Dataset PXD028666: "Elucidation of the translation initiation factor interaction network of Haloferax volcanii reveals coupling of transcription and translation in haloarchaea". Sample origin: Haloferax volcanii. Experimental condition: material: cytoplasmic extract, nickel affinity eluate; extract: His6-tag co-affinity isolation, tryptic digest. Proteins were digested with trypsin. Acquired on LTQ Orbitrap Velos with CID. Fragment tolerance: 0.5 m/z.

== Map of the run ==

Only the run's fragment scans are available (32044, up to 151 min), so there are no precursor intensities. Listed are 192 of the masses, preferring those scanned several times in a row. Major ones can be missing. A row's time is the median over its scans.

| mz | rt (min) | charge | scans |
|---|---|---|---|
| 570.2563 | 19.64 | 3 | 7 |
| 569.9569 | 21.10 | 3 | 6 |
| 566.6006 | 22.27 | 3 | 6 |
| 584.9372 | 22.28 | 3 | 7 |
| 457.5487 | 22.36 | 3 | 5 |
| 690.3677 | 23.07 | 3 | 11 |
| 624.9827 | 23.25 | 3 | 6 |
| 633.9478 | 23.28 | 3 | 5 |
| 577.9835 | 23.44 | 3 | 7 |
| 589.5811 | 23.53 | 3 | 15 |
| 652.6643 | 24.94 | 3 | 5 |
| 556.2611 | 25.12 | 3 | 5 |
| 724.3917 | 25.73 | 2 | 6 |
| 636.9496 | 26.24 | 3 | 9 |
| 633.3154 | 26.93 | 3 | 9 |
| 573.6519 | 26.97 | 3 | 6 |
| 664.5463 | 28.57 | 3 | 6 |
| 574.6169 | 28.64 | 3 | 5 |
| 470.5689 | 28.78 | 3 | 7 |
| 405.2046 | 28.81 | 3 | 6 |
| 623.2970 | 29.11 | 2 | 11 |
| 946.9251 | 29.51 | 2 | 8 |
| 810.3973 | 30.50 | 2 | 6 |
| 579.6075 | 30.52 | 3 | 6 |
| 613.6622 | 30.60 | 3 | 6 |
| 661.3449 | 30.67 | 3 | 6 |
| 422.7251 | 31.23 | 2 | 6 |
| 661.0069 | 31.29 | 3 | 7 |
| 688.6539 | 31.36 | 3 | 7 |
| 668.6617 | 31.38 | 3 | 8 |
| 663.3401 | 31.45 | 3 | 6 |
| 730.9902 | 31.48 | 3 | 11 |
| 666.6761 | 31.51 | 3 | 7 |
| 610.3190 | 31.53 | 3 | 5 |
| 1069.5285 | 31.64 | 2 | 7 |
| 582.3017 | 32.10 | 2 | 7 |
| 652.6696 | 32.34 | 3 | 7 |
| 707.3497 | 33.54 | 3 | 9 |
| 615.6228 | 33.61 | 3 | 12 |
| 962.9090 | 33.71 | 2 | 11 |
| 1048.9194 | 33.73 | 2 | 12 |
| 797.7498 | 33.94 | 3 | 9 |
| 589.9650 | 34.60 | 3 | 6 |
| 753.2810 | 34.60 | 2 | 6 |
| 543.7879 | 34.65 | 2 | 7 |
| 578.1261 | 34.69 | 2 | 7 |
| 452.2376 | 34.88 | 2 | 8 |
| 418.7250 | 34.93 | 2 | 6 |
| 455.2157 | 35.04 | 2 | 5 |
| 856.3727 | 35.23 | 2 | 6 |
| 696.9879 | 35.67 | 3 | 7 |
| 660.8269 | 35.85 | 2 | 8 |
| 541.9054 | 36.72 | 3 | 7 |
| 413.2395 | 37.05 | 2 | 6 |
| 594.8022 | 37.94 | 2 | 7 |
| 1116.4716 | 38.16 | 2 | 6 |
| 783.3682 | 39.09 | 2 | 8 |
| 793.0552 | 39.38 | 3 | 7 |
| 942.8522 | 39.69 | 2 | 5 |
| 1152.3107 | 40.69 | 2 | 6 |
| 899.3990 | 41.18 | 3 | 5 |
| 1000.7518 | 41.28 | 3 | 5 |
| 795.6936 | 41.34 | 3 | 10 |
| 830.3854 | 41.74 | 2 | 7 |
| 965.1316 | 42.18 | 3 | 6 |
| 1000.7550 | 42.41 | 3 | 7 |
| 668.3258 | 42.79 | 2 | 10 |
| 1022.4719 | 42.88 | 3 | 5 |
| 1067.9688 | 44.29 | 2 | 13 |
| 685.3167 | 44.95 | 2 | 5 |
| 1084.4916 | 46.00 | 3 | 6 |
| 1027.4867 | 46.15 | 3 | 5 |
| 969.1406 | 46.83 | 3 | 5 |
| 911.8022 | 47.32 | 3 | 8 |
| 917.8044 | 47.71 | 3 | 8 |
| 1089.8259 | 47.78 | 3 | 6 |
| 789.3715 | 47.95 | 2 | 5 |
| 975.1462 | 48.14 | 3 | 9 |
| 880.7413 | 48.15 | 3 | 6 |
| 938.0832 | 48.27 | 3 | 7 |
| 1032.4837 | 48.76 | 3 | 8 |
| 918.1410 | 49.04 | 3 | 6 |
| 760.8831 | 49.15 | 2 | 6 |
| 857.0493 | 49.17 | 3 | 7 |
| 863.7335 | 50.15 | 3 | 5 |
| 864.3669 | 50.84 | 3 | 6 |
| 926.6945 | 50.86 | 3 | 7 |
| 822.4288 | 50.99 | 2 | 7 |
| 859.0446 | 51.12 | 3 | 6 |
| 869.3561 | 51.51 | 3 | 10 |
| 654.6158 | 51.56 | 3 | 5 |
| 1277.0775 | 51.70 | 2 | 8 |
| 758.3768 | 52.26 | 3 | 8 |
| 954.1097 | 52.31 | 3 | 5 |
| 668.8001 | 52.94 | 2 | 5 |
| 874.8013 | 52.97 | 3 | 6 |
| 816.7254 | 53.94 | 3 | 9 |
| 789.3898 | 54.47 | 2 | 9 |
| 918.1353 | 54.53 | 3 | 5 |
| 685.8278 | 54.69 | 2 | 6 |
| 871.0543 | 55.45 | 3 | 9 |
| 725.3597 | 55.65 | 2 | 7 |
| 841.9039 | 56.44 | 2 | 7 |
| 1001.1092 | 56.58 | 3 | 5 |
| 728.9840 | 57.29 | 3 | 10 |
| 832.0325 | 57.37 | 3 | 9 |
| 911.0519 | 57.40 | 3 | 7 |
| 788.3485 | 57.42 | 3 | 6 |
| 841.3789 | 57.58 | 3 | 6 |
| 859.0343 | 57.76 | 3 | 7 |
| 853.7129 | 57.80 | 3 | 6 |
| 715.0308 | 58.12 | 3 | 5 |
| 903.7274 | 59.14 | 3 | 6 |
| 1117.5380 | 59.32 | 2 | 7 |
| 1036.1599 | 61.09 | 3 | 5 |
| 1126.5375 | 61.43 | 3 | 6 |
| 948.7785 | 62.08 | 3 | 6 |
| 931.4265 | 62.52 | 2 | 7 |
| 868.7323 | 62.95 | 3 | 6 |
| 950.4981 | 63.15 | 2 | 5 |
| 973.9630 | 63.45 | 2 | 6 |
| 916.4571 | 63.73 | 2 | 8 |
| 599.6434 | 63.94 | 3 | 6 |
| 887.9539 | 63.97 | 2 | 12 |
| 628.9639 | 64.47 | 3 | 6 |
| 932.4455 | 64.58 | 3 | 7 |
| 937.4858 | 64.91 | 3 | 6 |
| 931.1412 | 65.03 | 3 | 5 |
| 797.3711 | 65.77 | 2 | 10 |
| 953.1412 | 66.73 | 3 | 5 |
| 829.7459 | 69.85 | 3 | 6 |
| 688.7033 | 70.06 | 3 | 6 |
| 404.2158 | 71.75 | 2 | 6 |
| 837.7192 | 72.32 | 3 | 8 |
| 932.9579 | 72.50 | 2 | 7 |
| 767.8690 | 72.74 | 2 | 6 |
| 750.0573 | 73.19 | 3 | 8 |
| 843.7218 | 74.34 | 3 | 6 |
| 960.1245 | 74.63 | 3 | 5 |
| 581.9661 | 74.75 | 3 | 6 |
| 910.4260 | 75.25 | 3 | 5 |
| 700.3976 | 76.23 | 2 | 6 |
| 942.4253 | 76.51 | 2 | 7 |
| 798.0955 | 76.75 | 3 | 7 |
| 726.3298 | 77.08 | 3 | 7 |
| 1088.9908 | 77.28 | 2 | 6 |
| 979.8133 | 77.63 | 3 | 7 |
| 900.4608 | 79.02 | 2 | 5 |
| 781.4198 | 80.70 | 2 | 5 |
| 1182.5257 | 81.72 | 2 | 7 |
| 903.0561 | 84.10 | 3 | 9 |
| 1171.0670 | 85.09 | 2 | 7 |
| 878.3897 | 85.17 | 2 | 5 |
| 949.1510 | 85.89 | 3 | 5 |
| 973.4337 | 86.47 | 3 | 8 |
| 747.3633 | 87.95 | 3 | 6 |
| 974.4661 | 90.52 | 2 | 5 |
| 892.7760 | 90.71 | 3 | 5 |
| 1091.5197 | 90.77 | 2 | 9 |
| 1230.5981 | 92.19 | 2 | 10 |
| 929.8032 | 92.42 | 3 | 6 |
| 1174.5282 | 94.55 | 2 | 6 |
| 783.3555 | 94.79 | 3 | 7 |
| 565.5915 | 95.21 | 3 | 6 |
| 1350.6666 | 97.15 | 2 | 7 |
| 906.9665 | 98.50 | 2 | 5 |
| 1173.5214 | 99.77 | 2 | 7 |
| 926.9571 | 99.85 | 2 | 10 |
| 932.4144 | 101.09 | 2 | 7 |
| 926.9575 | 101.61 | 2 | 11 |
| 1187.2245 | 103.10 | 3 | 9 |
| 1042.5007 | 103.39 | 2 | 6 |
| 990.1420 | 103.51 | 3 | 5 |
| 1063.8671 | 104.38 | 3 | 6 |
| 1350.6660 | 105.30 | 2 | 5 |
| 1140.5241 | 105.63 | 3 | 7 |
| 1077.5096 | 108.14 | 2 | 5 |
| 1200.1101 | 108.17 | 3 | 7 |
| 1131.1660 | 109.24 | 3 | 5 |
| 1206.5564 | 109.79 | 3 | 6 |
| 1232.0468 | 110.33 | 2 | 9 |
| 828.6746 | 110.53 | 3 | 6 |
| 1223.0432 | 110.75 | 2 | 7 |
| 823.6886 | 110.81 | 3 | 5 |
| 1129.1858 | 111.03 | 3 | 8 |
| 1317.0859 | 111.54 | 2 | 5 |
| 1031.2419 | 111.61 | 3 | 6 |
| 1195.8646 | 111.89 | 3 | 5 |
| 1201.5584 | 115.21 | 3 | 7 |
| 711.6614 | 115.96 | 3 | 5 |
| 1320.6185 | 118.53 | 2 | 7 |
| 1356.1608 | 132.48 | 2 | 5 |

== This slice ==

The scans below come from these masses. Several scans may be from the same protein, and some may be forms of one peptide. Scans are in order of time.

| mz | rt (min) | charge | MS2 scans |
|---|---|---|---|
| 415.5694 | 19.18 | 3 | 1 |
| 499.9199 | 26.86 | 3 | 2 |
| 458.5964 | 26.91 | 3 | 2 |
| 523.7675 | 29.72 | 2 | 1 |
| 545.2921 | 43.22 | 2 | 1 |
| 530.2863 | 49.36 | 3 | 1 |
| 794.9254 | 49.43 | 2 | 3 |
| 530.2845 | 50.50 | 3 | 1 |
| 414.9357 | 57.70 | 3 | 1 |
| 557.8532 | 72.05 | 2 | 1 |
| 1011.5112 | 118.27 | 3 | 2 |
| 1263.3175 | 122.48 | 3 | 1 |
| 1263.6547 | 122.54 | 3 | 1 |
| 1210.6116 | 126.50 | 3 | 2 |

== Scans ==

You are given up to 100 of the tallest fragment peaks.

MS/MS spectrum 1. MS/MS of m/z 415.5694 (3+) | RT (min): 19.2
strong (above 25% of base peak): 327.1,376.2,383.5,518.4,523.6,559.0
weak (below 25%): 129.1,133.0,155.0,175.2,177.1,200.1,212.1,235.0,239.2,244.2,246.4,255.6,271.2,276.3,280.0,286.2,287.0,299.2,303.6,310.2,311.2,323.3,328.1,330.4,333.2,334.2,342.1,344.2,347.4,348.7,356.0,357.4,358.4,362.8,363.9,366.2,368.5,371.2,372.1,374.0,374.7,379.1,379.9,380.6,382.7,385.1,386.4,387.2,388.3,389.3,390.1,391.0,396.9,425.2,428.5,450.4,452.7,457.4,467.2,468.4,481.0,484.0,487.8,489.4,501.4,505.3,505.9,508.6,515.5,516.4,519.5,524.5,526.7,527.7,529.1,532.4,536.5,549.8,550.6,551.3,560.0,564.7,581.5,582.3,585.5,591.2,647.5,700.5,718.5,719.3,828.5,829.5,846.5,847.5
Assignments: 175.2: y1, 276.3: y2, 389.3: y3, 518.4: y4, 647.5: y5, 718.5: y6, 846.5: y7, 487.8: y8(2+), 523.6: y9(2+), 559.0: y10(2+), 271.2: b3, 519.5: y4 iso1, 847.5: y7 iso1
Call: KAAKQAEELTR - 99%
From: DNA gyrase subunit B (gyrB, D4GZ01)

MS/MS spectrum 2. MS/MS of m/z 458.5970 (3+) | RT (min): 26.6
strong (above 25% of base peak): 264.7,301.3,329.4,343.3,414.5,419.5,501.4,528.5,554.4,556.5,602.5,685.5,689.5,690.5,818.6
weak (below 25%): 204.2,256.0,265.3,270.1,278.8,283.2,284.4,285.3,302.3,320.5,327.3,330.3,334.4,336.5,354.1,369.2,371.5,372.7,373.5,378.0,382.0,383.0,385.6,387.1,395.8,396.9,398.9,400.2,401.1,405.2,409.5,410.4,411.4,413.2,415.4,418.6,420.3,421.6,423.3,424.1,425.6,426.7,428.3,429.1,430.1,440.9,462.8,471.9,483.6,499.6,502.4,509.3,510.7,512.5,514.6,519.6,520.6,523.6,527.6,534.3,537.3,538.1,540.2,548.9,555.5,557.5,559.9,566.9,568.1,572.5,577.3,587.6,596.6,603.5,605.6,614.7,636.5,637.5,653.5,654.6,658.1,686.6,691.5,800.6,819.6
Assignments: 204.2: y2, 301.3: y3, 414.5: y4, 501.4: y5, 602.5: y6, 689.5: y7, 818.6: y8, 556.5: b5, 278.8: b5(2+), 685.5: b6, 343.3: b6(2+), 387.1: b7(2+), 528.5: a5 or b10-H2O(2+), 502.4: y5 iso1, 557.5: b5 iso1, 603.5: y6 iso1, 686.6: b6 iso1, 690.5: y7 iso1, 819.6: y8 iso1
Call: RKSALESTSLPGK - 99%
From: DNA gyrase subunit B (gyrB, D4GZ01)

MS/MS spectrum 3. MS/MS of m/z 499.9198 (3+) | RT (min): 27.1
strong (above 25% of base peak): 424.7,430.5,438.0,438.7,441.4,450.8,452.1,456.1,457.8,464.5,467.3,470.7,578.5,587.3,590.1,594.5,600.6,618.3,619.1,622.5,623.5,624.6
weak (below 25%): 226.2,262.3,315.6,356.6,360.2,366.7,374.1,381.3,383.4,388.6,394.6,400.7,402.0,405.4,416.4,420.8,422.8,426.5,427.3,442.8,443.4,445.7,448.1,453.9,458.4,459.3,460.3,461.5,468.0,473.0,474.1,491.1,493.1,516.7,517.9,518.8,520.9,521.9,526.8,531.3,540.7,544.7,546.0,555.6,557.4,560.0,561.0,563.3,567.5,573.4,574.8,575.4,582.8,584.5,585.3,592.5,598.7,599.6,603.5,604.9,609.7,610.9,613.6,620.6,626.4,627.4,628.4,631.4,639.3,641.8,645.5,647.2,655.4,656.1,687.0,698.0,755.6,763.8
Assignments: 622.5: y6, 438.7: b7(2+), 467.3: b8(2+), 619.1: b11(2+), 623.5: y6 iso1
Call: KRPAM[+15.9949]YIGSTDSR - 70%
From: DNA gyrase subunit B (gyrB, D4GZ01), if the peptide is right

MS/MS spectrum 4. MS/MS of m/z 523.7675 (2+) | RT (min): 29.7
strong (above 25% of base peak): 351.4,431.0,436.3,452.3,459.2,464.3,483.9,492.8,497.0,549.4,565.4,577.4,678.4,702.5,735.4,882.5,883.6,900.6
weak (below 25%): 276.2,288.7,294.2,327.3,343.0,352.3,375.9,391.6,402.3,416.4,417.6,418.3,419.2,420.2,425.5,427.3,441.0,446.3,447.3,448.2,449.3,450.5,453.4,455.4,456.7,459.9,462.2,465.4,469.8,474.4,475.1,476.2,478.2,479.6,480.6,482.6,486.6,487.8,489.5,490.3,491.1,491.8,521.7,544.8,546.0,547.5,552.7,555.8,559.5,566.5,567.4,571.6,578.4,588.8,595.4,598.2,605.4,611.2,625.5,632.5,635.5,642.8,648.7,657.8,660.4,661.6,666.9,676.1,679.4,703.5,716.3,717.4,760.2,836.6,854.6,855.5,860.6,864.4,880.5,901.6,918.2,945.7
Assignments: 294.2: y2, 351.4: y3, 452.3: y4, 565.4: y5, 702.5: y6, 402.3: y7(2+), 860.6: y8, 431.0: y8(2+), 459.2: y9(2+), 595.4: b6, 900.6: b9, 276.2: y2-H2O, 547.5: y5-H2O, 327.3: b4-H2O, 464.3: b5-H2O, 577.4: b6-H2O, 678.4: b7-H2O, 735.4: b8-H2O, 882.5: b9-H2O, 352.3: y3 iso1, 453.4: y4 iso1, 465.4: b5-H2O iso1, 566.5: y5 iso1, 578.4: b6-H2O iso1, 679.4: b7-H2O iso1, 703.5: y6 iso1, 883.6: b9-H2O iso1, 901.6: b9 iso1
Call: EGGTHLTGFK - 99%
From: DNA gyrase subunit B (gyrB, D4GZ01)

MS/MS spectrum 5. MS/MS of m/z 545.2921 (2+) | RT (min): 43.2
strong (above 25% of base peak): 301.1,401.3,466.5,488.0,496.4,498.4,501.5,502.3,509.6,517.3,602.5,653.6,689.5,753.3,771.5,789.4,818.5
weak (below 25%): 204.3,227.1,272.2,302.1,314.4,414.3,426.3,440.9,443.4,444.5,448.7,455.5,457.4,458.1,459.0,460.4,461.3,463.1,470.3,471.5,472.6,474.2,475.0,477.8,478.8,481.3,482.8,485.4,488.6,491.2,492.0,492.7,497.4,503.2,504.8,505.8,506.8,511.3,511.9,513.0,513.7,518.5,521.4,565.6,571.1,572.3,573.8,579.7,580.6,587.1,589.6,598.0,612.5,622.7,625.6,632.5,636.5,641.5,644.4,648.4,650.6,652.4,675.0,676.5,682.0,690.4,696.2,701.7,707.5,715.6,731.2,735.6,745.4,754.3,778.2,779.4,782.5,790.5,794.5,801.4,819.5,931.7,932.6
Compared with scan 2, this peptide measures about 284.20 Da lighter. Recurring here: scan 2's y2, y3, y4, y5, y6, y7 and y8. Shifted by that mass: scan 2's b5 to 272.2 (b3 here), b6 to 401.3 (b4 here).
Assignments: 204.3: y2, 301.1: y3, 414.3: y4, 501.5: y5, 602.5: y6, 689.5: y7, 818.5: y8, 931.7: y9, 466.5: y9(2+), 272.2: b3, 401.3: b4, 676.5: b7, 789.4: b8, 470.3: b5-H2O, 771.5: b8-H2O, 502.3: y5 iso1, 690.4: y7 iso1, 790.5: b8 iso1, 819.5: y8 iso1
Call: SALESTSLPGK - 99%
From: DNA gyrase subunit B (gyrB, D4GZ01)

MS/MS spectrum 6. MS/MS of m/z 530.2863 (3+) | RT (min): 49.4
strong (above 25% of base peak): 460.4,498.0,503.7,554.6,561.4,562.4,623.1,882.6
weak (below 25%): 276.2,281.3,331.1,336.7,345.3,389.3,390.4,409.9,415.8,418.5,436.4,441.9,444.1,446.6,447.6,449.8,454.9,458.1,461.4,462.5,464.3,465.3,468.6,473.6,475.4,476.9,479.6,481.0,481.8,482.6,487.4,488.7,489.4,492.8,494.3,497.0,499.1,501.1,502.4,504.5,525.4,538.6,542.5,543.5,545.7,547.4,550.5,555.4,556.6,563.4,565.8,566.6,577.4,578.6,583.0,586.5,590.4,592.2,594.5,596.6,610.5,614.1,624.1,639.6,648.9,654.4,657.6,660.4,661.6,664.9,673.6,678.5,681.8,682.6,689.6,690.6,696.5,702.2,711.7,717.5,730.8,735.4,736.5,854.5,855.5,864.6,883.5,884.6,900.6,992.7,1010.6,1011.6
Assignments: 276.2: y2, 389.3: y3, 460.4: y4, 561.4: y5, 689.6: y6, 447.6: y8(2+), 498.0: y9(2+), 554.6: y10(2+), 623.1: y11(2+), 415.8: y11(3+), 468.6: y13(3+), 487.4: y14(3+), 345.3: b4, 696.5: b7, 900.6: b9, 464.3: b5-H2O, 577.4: b6-H2O, 735.4: b8-H2O, 882.6: b9-H2O, 1010.6: b10-H2O, 556.6: b11-H2O(2+), 390.4: y3 iso1, 461.4: y4 iso1, 465.3: b5-H2O iso1, 562.4: y5 iso1, 690.6: y6 iso1, 883.5: b9-H2O iso1, 1011.6: b10-H2O iso1
Call: EGGTHLTGFKTALTR - 99%
From: DNA gyrase subunit B (gyrB, D4GZ01)

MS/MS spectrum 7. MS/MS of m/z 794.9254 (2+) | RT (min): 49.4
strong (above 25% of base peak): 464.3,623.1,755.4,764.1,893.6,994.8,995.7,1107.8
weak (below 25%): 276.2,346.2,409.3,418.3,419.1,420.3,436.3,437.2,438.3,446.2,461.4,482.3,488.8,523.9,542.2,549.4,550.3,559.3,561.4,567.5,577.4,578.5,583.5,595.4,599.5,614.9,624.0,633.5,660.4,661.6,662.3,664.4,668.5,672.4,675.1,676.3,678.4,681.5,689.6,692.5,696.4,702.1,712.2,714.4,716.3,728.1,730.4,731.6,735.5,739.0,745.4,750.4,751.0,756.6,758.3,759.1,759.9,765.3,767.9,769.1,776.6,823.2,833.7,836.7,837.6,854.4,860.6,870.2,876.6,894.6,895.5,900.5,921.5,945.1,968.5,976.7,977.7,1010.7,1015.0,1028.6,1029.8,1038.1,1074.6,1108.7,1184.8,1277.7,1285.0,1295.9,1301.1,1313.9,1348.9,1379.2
Same neutral mass as scan 6, in a different charge state and at about the same time. Shared peaks include that scan's b7, b9, y2, y5, y6 and y11(2+).
Assignments: 276.2: y2, 561.4: y5, 689.6: y6, 836.7: y7, 893.6: y8, 994.8: y9, 1107.8: y10, 623.1: y11(2+), 702.1: y13(2+), 730.4: y14(2+), 482.3: b5, 595.4: b6, 696.4: b7, 900.5: b9, 1028.6: b10, 1313.9: b13, 672.4: y6-NH3, 876.6: y8-NH3, 976.7: y9-H2O, 977.7: y9-NH3, 464.3: b5-H2O, 577.4: b6-H2O, 678.4: b7-H2O, 735.5: b8-H2O, 1010.7: b10-H2O, 1295.9: b13-H2O, 567.5: a6, 668.5: a7, 837.6: y7 iso1, 894.6: y8 iso1, 1029.8: b10 iso1, 1108.7: y10 iso1
Call: EGGTHLTGFKTALTR - 99%
From: DNA gyrase subunit B (gyrB, D4GZ01)

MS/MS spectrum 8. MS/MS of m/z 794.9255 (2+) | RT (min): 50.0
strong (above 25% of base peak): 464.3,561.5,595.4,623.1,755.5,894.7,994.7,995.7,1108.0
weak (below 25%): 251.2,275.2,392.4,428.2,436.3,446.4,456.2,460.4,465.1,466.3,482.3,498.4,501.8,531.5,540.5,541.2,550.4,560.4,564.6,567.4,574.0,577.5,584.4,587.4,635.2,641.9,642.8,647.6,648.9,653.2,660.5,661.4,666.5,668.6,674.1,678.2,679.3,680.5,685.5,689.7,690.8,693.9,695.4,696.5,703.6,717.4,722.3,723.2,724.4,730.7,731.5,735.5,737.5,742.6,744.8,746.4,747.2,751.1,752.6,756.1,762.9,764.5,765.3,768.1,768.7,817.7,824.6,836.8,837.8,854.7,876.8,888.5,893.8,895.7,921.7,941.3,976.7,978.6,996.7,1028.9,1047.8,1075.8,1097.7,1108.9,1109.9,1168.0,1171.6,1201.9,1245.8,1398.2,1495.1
Same precursor as scan 7. Recurring here: that scan's b5, b6, b7, y5, y8, y9, y11(2+) and y14(2+).
Assignments: 460.4: y4, 561.5: y5, 893.8: y8, 994.7: y9, 623.1: y11(2+), 730.7: y14(2+), 482.3: b5, 595.4: b6, 696.5: b7, 976.7: y9-H2O, 464.3: b5-H2O, 577.5: b6-H2O, 735.5: b8-H2O, 567.4: a6, 995.7: y9 iso1
Call: EGGTHLTGFKTALTR - 99%
From: DNA gyrase subunit B (gyrB, D4GZ01)

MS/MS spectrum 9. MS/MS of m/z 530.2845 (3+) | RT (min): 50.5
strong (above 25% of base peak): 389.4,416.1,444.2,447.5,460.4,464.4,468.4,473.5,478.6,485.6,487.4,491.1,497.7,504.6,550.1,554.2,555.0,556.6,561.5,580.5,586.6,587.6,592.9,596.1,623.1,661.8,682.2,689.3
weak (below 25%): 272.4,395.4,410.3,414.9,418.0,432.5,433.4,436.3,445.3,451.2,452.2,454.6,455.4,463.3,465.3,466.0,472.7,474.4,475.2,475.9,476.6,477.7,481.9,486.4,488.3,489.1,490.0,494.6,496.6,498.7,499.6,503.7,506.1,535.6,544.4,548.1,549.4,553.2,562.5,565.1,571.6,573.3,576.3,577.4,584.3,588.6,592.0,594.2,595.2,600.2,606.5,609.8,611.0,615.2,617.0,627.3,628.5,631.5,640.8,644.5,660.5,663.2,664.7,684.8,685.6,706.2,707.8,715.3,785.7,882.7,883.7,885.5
The same neutral mass as scan 8, in a different charge state. Shared peaks include that scan's y4, y5 and y11(2+).
Assignments: 389.4: y3, 460.4: y4, 561.5: y5, 447.5: y8(2+), 497.7: y9(2+), 623.1: y11(2+), 468.4: y13(3+), 487.4: y14(3+), 562.5: y5 iso1
Call: EGGTHLTGFKTALTR - 99%
From: DNA gyrase subunit B (gyrB, D4GZ01)

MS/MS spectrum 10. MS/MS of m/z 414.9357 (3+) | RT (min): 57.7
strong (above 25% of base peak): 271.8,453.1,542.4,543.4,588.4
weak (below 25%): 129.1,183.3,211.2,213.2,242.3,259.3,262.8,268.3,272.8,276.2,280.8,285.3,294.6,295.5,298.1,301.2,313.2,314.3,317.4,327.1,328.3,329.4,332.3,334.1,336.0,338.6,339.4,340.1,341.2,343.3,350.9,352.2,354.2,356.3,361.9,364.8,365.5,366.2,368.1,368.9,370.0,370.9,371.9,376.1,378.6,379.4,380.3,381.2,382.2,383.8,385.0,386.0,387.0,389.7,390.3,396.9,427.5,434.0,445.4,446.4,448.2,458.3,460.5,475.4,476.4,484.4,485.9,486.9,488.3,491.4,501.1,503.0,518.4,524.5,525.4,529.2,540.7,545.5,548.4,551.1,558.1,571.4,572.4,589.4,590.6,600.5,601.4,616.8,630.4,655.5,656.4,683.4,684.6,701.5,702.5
Assignments: 332.3: y3, 445.4: y4, 542.4: y5, 271.8: y5(2+), 655.5: y6, 328.3: y6(2+), 280.8: y8(3+), 558.1: y10(2+), 276.2: b2, 475.4: b4, 588.4: b5, 701.5: b6, 458.3: b4-NH3, 571.4: b5-NH3, 446.4: y4 iso1, 476.4: b4 iso1, 543.4: y5 iso1, 572.4: b5-NH3 iso1, 589.4: b5 iso1, 656.4: y6 iso1
Call: KFQAILPLKGK - 99%
From: DNA gyrase subunit B (gyrB, D4GZ01)

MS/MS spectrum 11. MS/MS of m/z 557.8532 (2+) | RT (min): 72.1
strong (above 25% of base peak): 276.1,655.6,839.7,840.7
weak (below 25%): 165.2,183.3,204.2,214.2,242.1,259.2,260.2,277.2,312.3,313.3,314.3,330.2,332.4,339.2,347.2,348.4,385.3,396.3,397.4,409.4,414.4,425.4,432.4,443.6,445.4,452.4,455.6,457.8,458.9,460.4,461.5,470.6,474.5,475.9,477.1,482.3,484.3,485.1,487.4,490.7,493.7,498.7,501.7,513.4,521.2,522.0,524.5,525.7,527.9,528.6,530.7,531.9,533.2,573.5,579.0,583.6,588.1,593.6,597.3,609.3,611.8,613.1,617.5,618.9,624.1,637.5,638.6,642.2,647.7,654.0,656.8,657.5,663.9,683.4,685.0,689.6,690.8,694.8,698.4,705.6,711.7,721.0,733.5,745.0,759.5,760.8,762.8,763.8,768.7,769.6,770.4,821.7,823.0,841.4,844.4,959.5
Compared with scan 10, the neutral mass is about 128.09 Da lighter. The peaks in common include scan 10's y3, y4 and y6. Shifted by that mass: scan 10's b4 to 347.2 (b3 here), b5 to 460.4 (b4 here), b6 to 573.5 (b5 here).
Assignments: 204.2: y2, 332.4: y3, 445.4: y4, 655.6: y6, 768.7: y7, 839.7: y8, 484.3: y9(2+), 276.1: b2, 347.2: b3, 460.4: b4, 573.5: b5, 314.3: y3-H2O, 524.5: y5-H2O, 259.2: b2-NH3, 330.2: b3-NH3, 432.4: a4, 461.5: b4 iso1, 769.6: y7 iso1, 840.7: y8 iso1
Call: FQAILPLKGK - 99%
From: DNA gyrase subunit B (gyrB, D4GZ01)

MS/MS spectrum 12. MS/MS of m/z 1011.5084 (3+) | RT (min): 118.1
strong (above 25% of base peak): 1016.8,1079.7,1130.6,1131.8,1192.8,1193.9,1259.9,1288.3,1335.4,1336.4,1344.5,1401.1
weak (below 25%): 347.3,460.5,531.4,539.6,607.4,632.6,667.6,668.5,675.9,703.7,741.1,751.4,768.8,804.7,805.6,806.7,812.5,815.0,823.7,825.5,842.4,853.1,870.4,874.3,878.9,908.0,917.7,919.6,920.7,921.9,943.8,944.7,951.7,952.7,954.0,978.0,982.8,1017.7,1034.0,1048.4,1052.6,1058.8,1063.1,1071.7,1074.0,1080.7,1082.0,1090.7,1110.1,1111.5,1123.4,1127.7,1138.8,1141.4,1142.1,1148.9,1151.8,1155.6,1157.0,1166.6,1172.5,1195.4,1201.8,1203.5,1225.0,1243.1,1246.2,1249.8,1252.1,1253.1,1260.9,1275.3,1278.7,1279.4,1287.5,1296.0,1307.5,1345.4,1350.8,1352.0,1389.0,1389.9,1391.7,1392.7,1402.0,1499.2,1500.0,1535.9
Assignments: 347.3: y3, 460.5: y4, 531.4: y5, 632.6: y6, 703.7: y7, 804.7: y8, 919.6: y9, 1016.8: y10, 1130.6: y11, 1259.9: y12, 1389.0: y13, 1535.9: y14, 768.8: y14(2+), 842.4: y15(2+), 1225.0: y22(2+), 951.7: b9, 1079.7: b10, 1192.8: b11, 1249.8: b12, 1350.8: b13, 1252.1: b23(2+), 1287.5: b24(2+), 1017.7: y10 iso1, 1080.7: b10 iso1, 1131.8: y11 iso1, 1193.9: b11 iso1, 1260.9: y12 iso1, 1389.9: y13 iso1
Call: GIVESVTHQQLGTFFEENPDTATAIISK - 99%
From: DNA gyrase subunit B (gyrB, D4GZ01)

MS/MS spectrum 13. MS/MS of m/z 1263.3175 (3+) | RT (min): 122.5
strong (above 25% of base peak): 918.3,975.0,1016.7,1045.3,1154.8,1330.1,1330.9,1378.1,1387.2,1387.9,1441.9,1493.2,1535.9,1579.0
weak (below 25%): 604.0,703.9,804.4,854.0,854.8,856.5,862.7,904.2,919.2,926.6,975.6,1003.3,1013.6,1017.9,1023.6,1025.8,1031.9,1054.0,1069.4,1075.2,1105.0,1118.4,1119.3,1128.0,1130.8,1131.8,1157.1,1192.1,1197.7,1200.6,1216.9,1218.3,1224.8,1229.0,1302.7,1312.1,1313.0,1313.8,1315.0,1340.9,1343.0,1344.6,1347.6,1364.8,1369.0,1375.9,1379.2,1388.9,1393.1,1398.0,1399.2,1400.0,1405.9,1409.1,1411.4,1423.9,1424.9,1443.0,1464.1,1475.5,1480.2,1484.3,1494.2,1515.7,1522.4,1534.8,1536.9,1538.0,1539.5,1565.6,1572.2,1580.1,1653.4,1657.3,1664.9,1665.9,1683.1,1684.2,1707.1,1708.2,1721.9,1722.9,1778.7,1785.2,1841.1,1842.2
Relative to scan 12, the neutral mass is about 755.43 Da heavier. Shared peaks include that scan's y10, y11 and y14. Shifted by that mass: scan 12's b9 to 1707.1 (b16 here).
Assignments: 1016.7: y10, 1130.8: y11, 1535.9: y14, 1683.1: y15, 926.6: b9, 1025.8: b10, 1154.8: b11, 1340.9: b13, 1441.9: b14, 1707.1: b16, 918.3: b17(2+), 975.0: b18(2+), 1003.3: b19(2+), 1330.1: b24(2+), 1423.9: b14-H2O, 1118.4: b21-H2O(2+), 1224.8: y22(2+) or b12-NH3, 1579.0: b15 or b29(2+), 1664.9: b31(2+) or y15-H2O, 1017.9: y10 iso1, 1131.8: y11 iso1, 1443.0: b14 iso1, 1536.9: y14 iso1
Call: LGNSEVRGIVESVTHQQLGTFFEENPDTATAIISK - 90%
From: DNA gyrase subunit B (gyrB, D4GZ01)

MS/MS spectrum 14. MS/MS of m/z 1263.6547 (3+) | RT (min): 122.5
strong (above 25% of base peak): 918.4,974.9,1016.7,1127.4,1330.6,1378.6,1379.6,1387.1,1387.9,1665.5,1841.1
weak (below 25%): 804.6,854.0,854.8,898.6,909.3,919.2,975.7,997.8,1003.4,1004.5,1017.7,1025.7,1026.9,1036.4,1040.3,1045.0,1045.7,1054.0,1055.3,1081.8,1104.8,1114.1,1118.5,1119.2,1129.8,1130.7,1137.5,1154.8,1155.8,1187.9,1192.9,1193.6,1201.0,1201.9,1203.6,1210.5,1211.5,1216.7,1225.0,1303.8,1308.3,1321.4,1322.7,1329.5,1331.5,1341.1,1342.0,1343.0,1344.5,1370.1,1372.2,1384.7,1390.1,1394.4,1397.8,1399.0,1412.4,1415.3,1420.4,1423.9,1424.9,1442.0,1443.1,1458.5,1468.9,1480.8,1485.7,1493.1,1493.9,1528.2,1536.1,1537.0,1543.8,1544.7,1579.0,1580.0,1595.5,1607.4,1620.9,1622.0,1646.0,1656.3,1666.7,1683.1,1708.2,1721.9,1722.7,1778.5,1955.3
Compared with scan 13, the neutral mass is about 1.01 Da heavier. The peaks in common include scan 13's b14, b17(2+), b18(2+), b24(2+), y10, y11, y14 and y15.
Assignments: 804.6: y8, 1016.7: y10, 1130.7: y11, 1536.1: y14, 1683.1: y15, 1841.1: y17, 1595.5: y29(2+), 1025.7: b10, 1154.8: b11, 1442.0: b14, 1579.0: b15, 918.4: b17(2+), 974.9: b18(2+), 1127.4: b21(2+), 1330.6: b24(2+), 1387.1: b25(2+), 1543.8: b28(2+), 1665.5: b31(2+), 1721.9: b32(2+), 1778.5: b33(2+), 1017.7: y10 iso1, 1155.8: b11 iso1, 1443.1: b14 iso1, 1537.0: y14 iso1, 1580.0: b15 iso1
Call: LGNSEVRGIVESVTHQQ[+0.9840]LGTFFEENPDTATAIISK - 55%; LGNSEVRGIVESVTHQ[+0.9840]QLGTFFEENPDTATAIISK - 25%; LGN[+0.9840]SEVRGIVESVTHQQLGTFFEENPDTATAIISK - 5%
From: DNA gyrase subunit B (gyrB, D4GZ01)

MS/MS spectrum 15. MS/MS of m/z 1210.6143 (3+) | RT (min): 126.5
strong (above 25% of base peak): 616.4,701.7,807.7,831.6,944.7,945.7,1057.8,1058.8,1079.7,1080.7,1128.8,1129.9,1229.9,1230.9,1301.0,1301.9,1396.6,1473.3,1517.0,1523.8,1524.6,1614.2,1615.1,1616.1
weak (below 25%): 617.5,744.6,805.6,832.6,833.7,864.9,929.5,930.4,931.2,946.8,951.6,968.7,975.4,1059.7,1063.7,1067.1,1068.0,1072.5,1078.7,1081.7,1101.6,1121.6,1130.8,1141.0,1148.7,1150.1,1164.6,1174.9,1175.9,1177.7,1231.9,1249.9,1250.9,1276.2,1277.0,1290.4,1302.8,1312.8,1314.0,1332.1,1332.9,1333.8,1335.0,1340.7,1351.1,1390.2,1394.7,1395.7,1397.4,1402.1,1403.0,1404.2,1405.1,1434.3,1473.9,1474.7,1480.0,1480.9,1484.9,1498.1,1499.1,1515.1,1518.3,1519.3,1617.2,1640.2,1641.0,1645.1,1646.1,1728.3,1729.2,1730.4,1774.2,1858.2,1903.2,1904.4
Against scan 12, the neutral mass is about 597.32 Da heavier. The peaks in common include scan 12's b9, b10 and b12. Shifted by that mass: that scan's y3 to 944.7 (y9 here), y4 to 1057.8 (y10 here), y5 to 1128.8 (y11 here), y6 to 1229.9 (y12 here), y7 to 1301.0 (y13 here).
Assignments: 616.4: y6, 744.6: y7, 831.6: y8, 944.7: y9, 1057.8: y10, 1128.8: y11, 1229.9: y12, 1301.0: y13, 1402.1: y14, 701.7: y14(2+), 1517.0: y15, 1614.2: y16, 807.7: y16(2+), 864.9: y17(2+), 1067.1: y20(2+), 1141.0: y21(2+), 1276.2: y24(2+), 1340.7: y25(2+), 951.6: b9, 1079.7: b10, 1249.9: b12, 1498.1: b14, 1645.1: b15, 1774.2: b16, 805.6: b8-H2O, 617.5: y6 iso1, 832.6: y8 iso1, 945.7: y9 iso1, 1058.8: y10 iso1, 1080.7: b10 iso1, 1129.9: y11 iso1, 1230.9: y12 iso1, 1250.9: b12 iso1, 1301.9: y13 iso1, 1403.0: y14 iso1, 1499.1: b14 iso1, 1615.1: y16 iso1, 1646.1: b15 iso1
Call: GIVESVTHQQLGTFFEENPDTATAIISKAVEAAR - 99%
From: DNA gyrase subunit B (gyrB, D4GZ01)

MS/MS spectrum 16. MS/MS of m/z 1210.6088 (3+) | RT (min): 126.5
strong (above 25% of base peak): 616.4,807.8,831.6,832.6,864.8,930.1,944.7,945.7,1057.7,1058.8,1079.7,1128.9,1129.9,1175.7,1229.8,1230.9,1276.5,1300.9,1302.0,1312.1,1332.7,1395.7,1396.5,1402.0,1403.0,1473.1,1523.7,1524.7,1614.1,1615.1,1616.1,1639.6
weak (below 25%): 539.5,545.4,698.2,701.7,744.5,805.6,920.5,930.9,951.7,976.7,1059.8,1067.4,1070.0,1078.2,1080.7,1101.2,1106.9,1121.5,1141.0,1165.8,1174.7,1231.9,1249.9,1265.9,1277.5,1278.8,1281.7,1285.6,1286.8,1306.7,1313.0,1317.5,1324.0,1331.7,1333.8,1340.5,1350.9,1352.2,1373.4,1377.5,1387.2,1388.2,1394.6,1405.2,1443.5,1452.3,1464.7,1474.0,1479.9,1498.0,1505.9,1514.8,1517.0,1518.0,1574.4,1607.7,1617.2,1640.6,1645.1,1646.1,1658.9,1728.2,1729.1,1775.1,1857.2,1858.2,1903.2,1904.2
Same precursor as scan 15 and at about the same time. Recurring here: scan 15's y14(2+), y15, y16, y17(2+), y20(2+), y21(2+), y24(2+) and y25(2+).
Assignments: 545.4: y5, 616.4: y6, 744.5: y7, 831.6: y8, 944.7: y9, 1057.7: y10, 1128.9: y11, 1229.8: y12, 1300.9: y13, 1402.0: y14, 701.7: y14(2+), 1517.0: y15, 1614.1: y16, 864.8: y17(2+), 1067.4: y20(2+), 1141.0: y21(2+), 1276.5: y24(2+), 1340.5: y25(2+), 1473.1: y27(2+), 1523.7: y28(2+), 951.7: b9, 1079.7: b10, 1249.9: b12, 1350.9: b13, 1498.0: b14, 1165.8: b21(2+), 805.6: b8-H2O, 1174.7: b11-H2O, 1175.7: b11-NH3, 1479.9: b14-H2O, 832.6: y8 iso1, 945.7: y9 iso1, 1058.8: y10 iso1, 1080.7: b10 iso1, 1129.9: y11 iso1, 1230.9: y12 iso1, 1302.0: y13 iso1, 1403.0: y14 iso1, 1615.1: y16 iso1
Call: GIVESVTHQQLGTFFEENPDTATAIISKAVEAAR - 90%
From: DNA gyrase subunit B (gyrB, D4GZ01)

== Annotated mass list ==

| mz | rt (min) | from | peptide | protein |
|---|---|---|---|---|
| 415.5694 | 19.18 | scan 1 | KAAKQAEELTR | gyrB |
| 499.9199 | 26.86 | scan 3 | KRPAM[+15.9949]YIGSTDSR (uncertain) | gyrB, if the peptide is right |
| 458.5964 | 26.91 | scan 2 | RKSALESTSLPGK | gyrB |
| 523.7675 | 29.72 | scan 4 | EGGTHLTGFK | gyrB |
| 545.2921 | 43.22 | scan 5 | SALESTSLPGK | gyrB |
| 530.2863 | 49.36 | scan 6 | EGGTHLTGFKTALTR | gyrB |
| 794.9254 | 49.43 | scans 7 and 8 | EGGTHLTGFKTALTR | gyrB |
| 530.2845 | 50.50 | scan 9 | EGGTHLTGFKTALTR | gyrB |
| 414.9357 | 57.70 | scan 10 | KFQAILPLKGK | gyrB |
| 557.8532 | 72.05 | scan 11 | FQAILPLKGK | gyrB |
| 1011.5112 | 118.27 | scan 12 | GIVESVTHQQLGTFFEENPDTATAIISK | gyrB |
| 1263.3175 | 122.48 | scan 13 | LGNSEVRGIVESVTHQQLGTFFEENPDTATAIISK | gyrB |
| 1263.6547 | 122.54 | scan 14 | LGNSEVRGIVESVTHQQ[+0.9840]LGTFFEENPDTATAIISK (uncertain) | gyrB |
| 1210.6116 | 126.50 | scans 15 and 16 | GIVESVTHQQLGTFFEENPDTATAIISKAVEAAR | gyrB |

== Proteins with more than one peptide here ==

- Scans 1, 2, 4, 5, 6, 7, 8, 9, 10, 11, 12, 13, 14, 15 and 16: 10 peptides of DNA gyrase subunit B (gyrB, D4GZ01). These scans cover residues 281-295, 345-385, 388-411 and 444-454 of its 639 residues. Scan 3 may belong here too.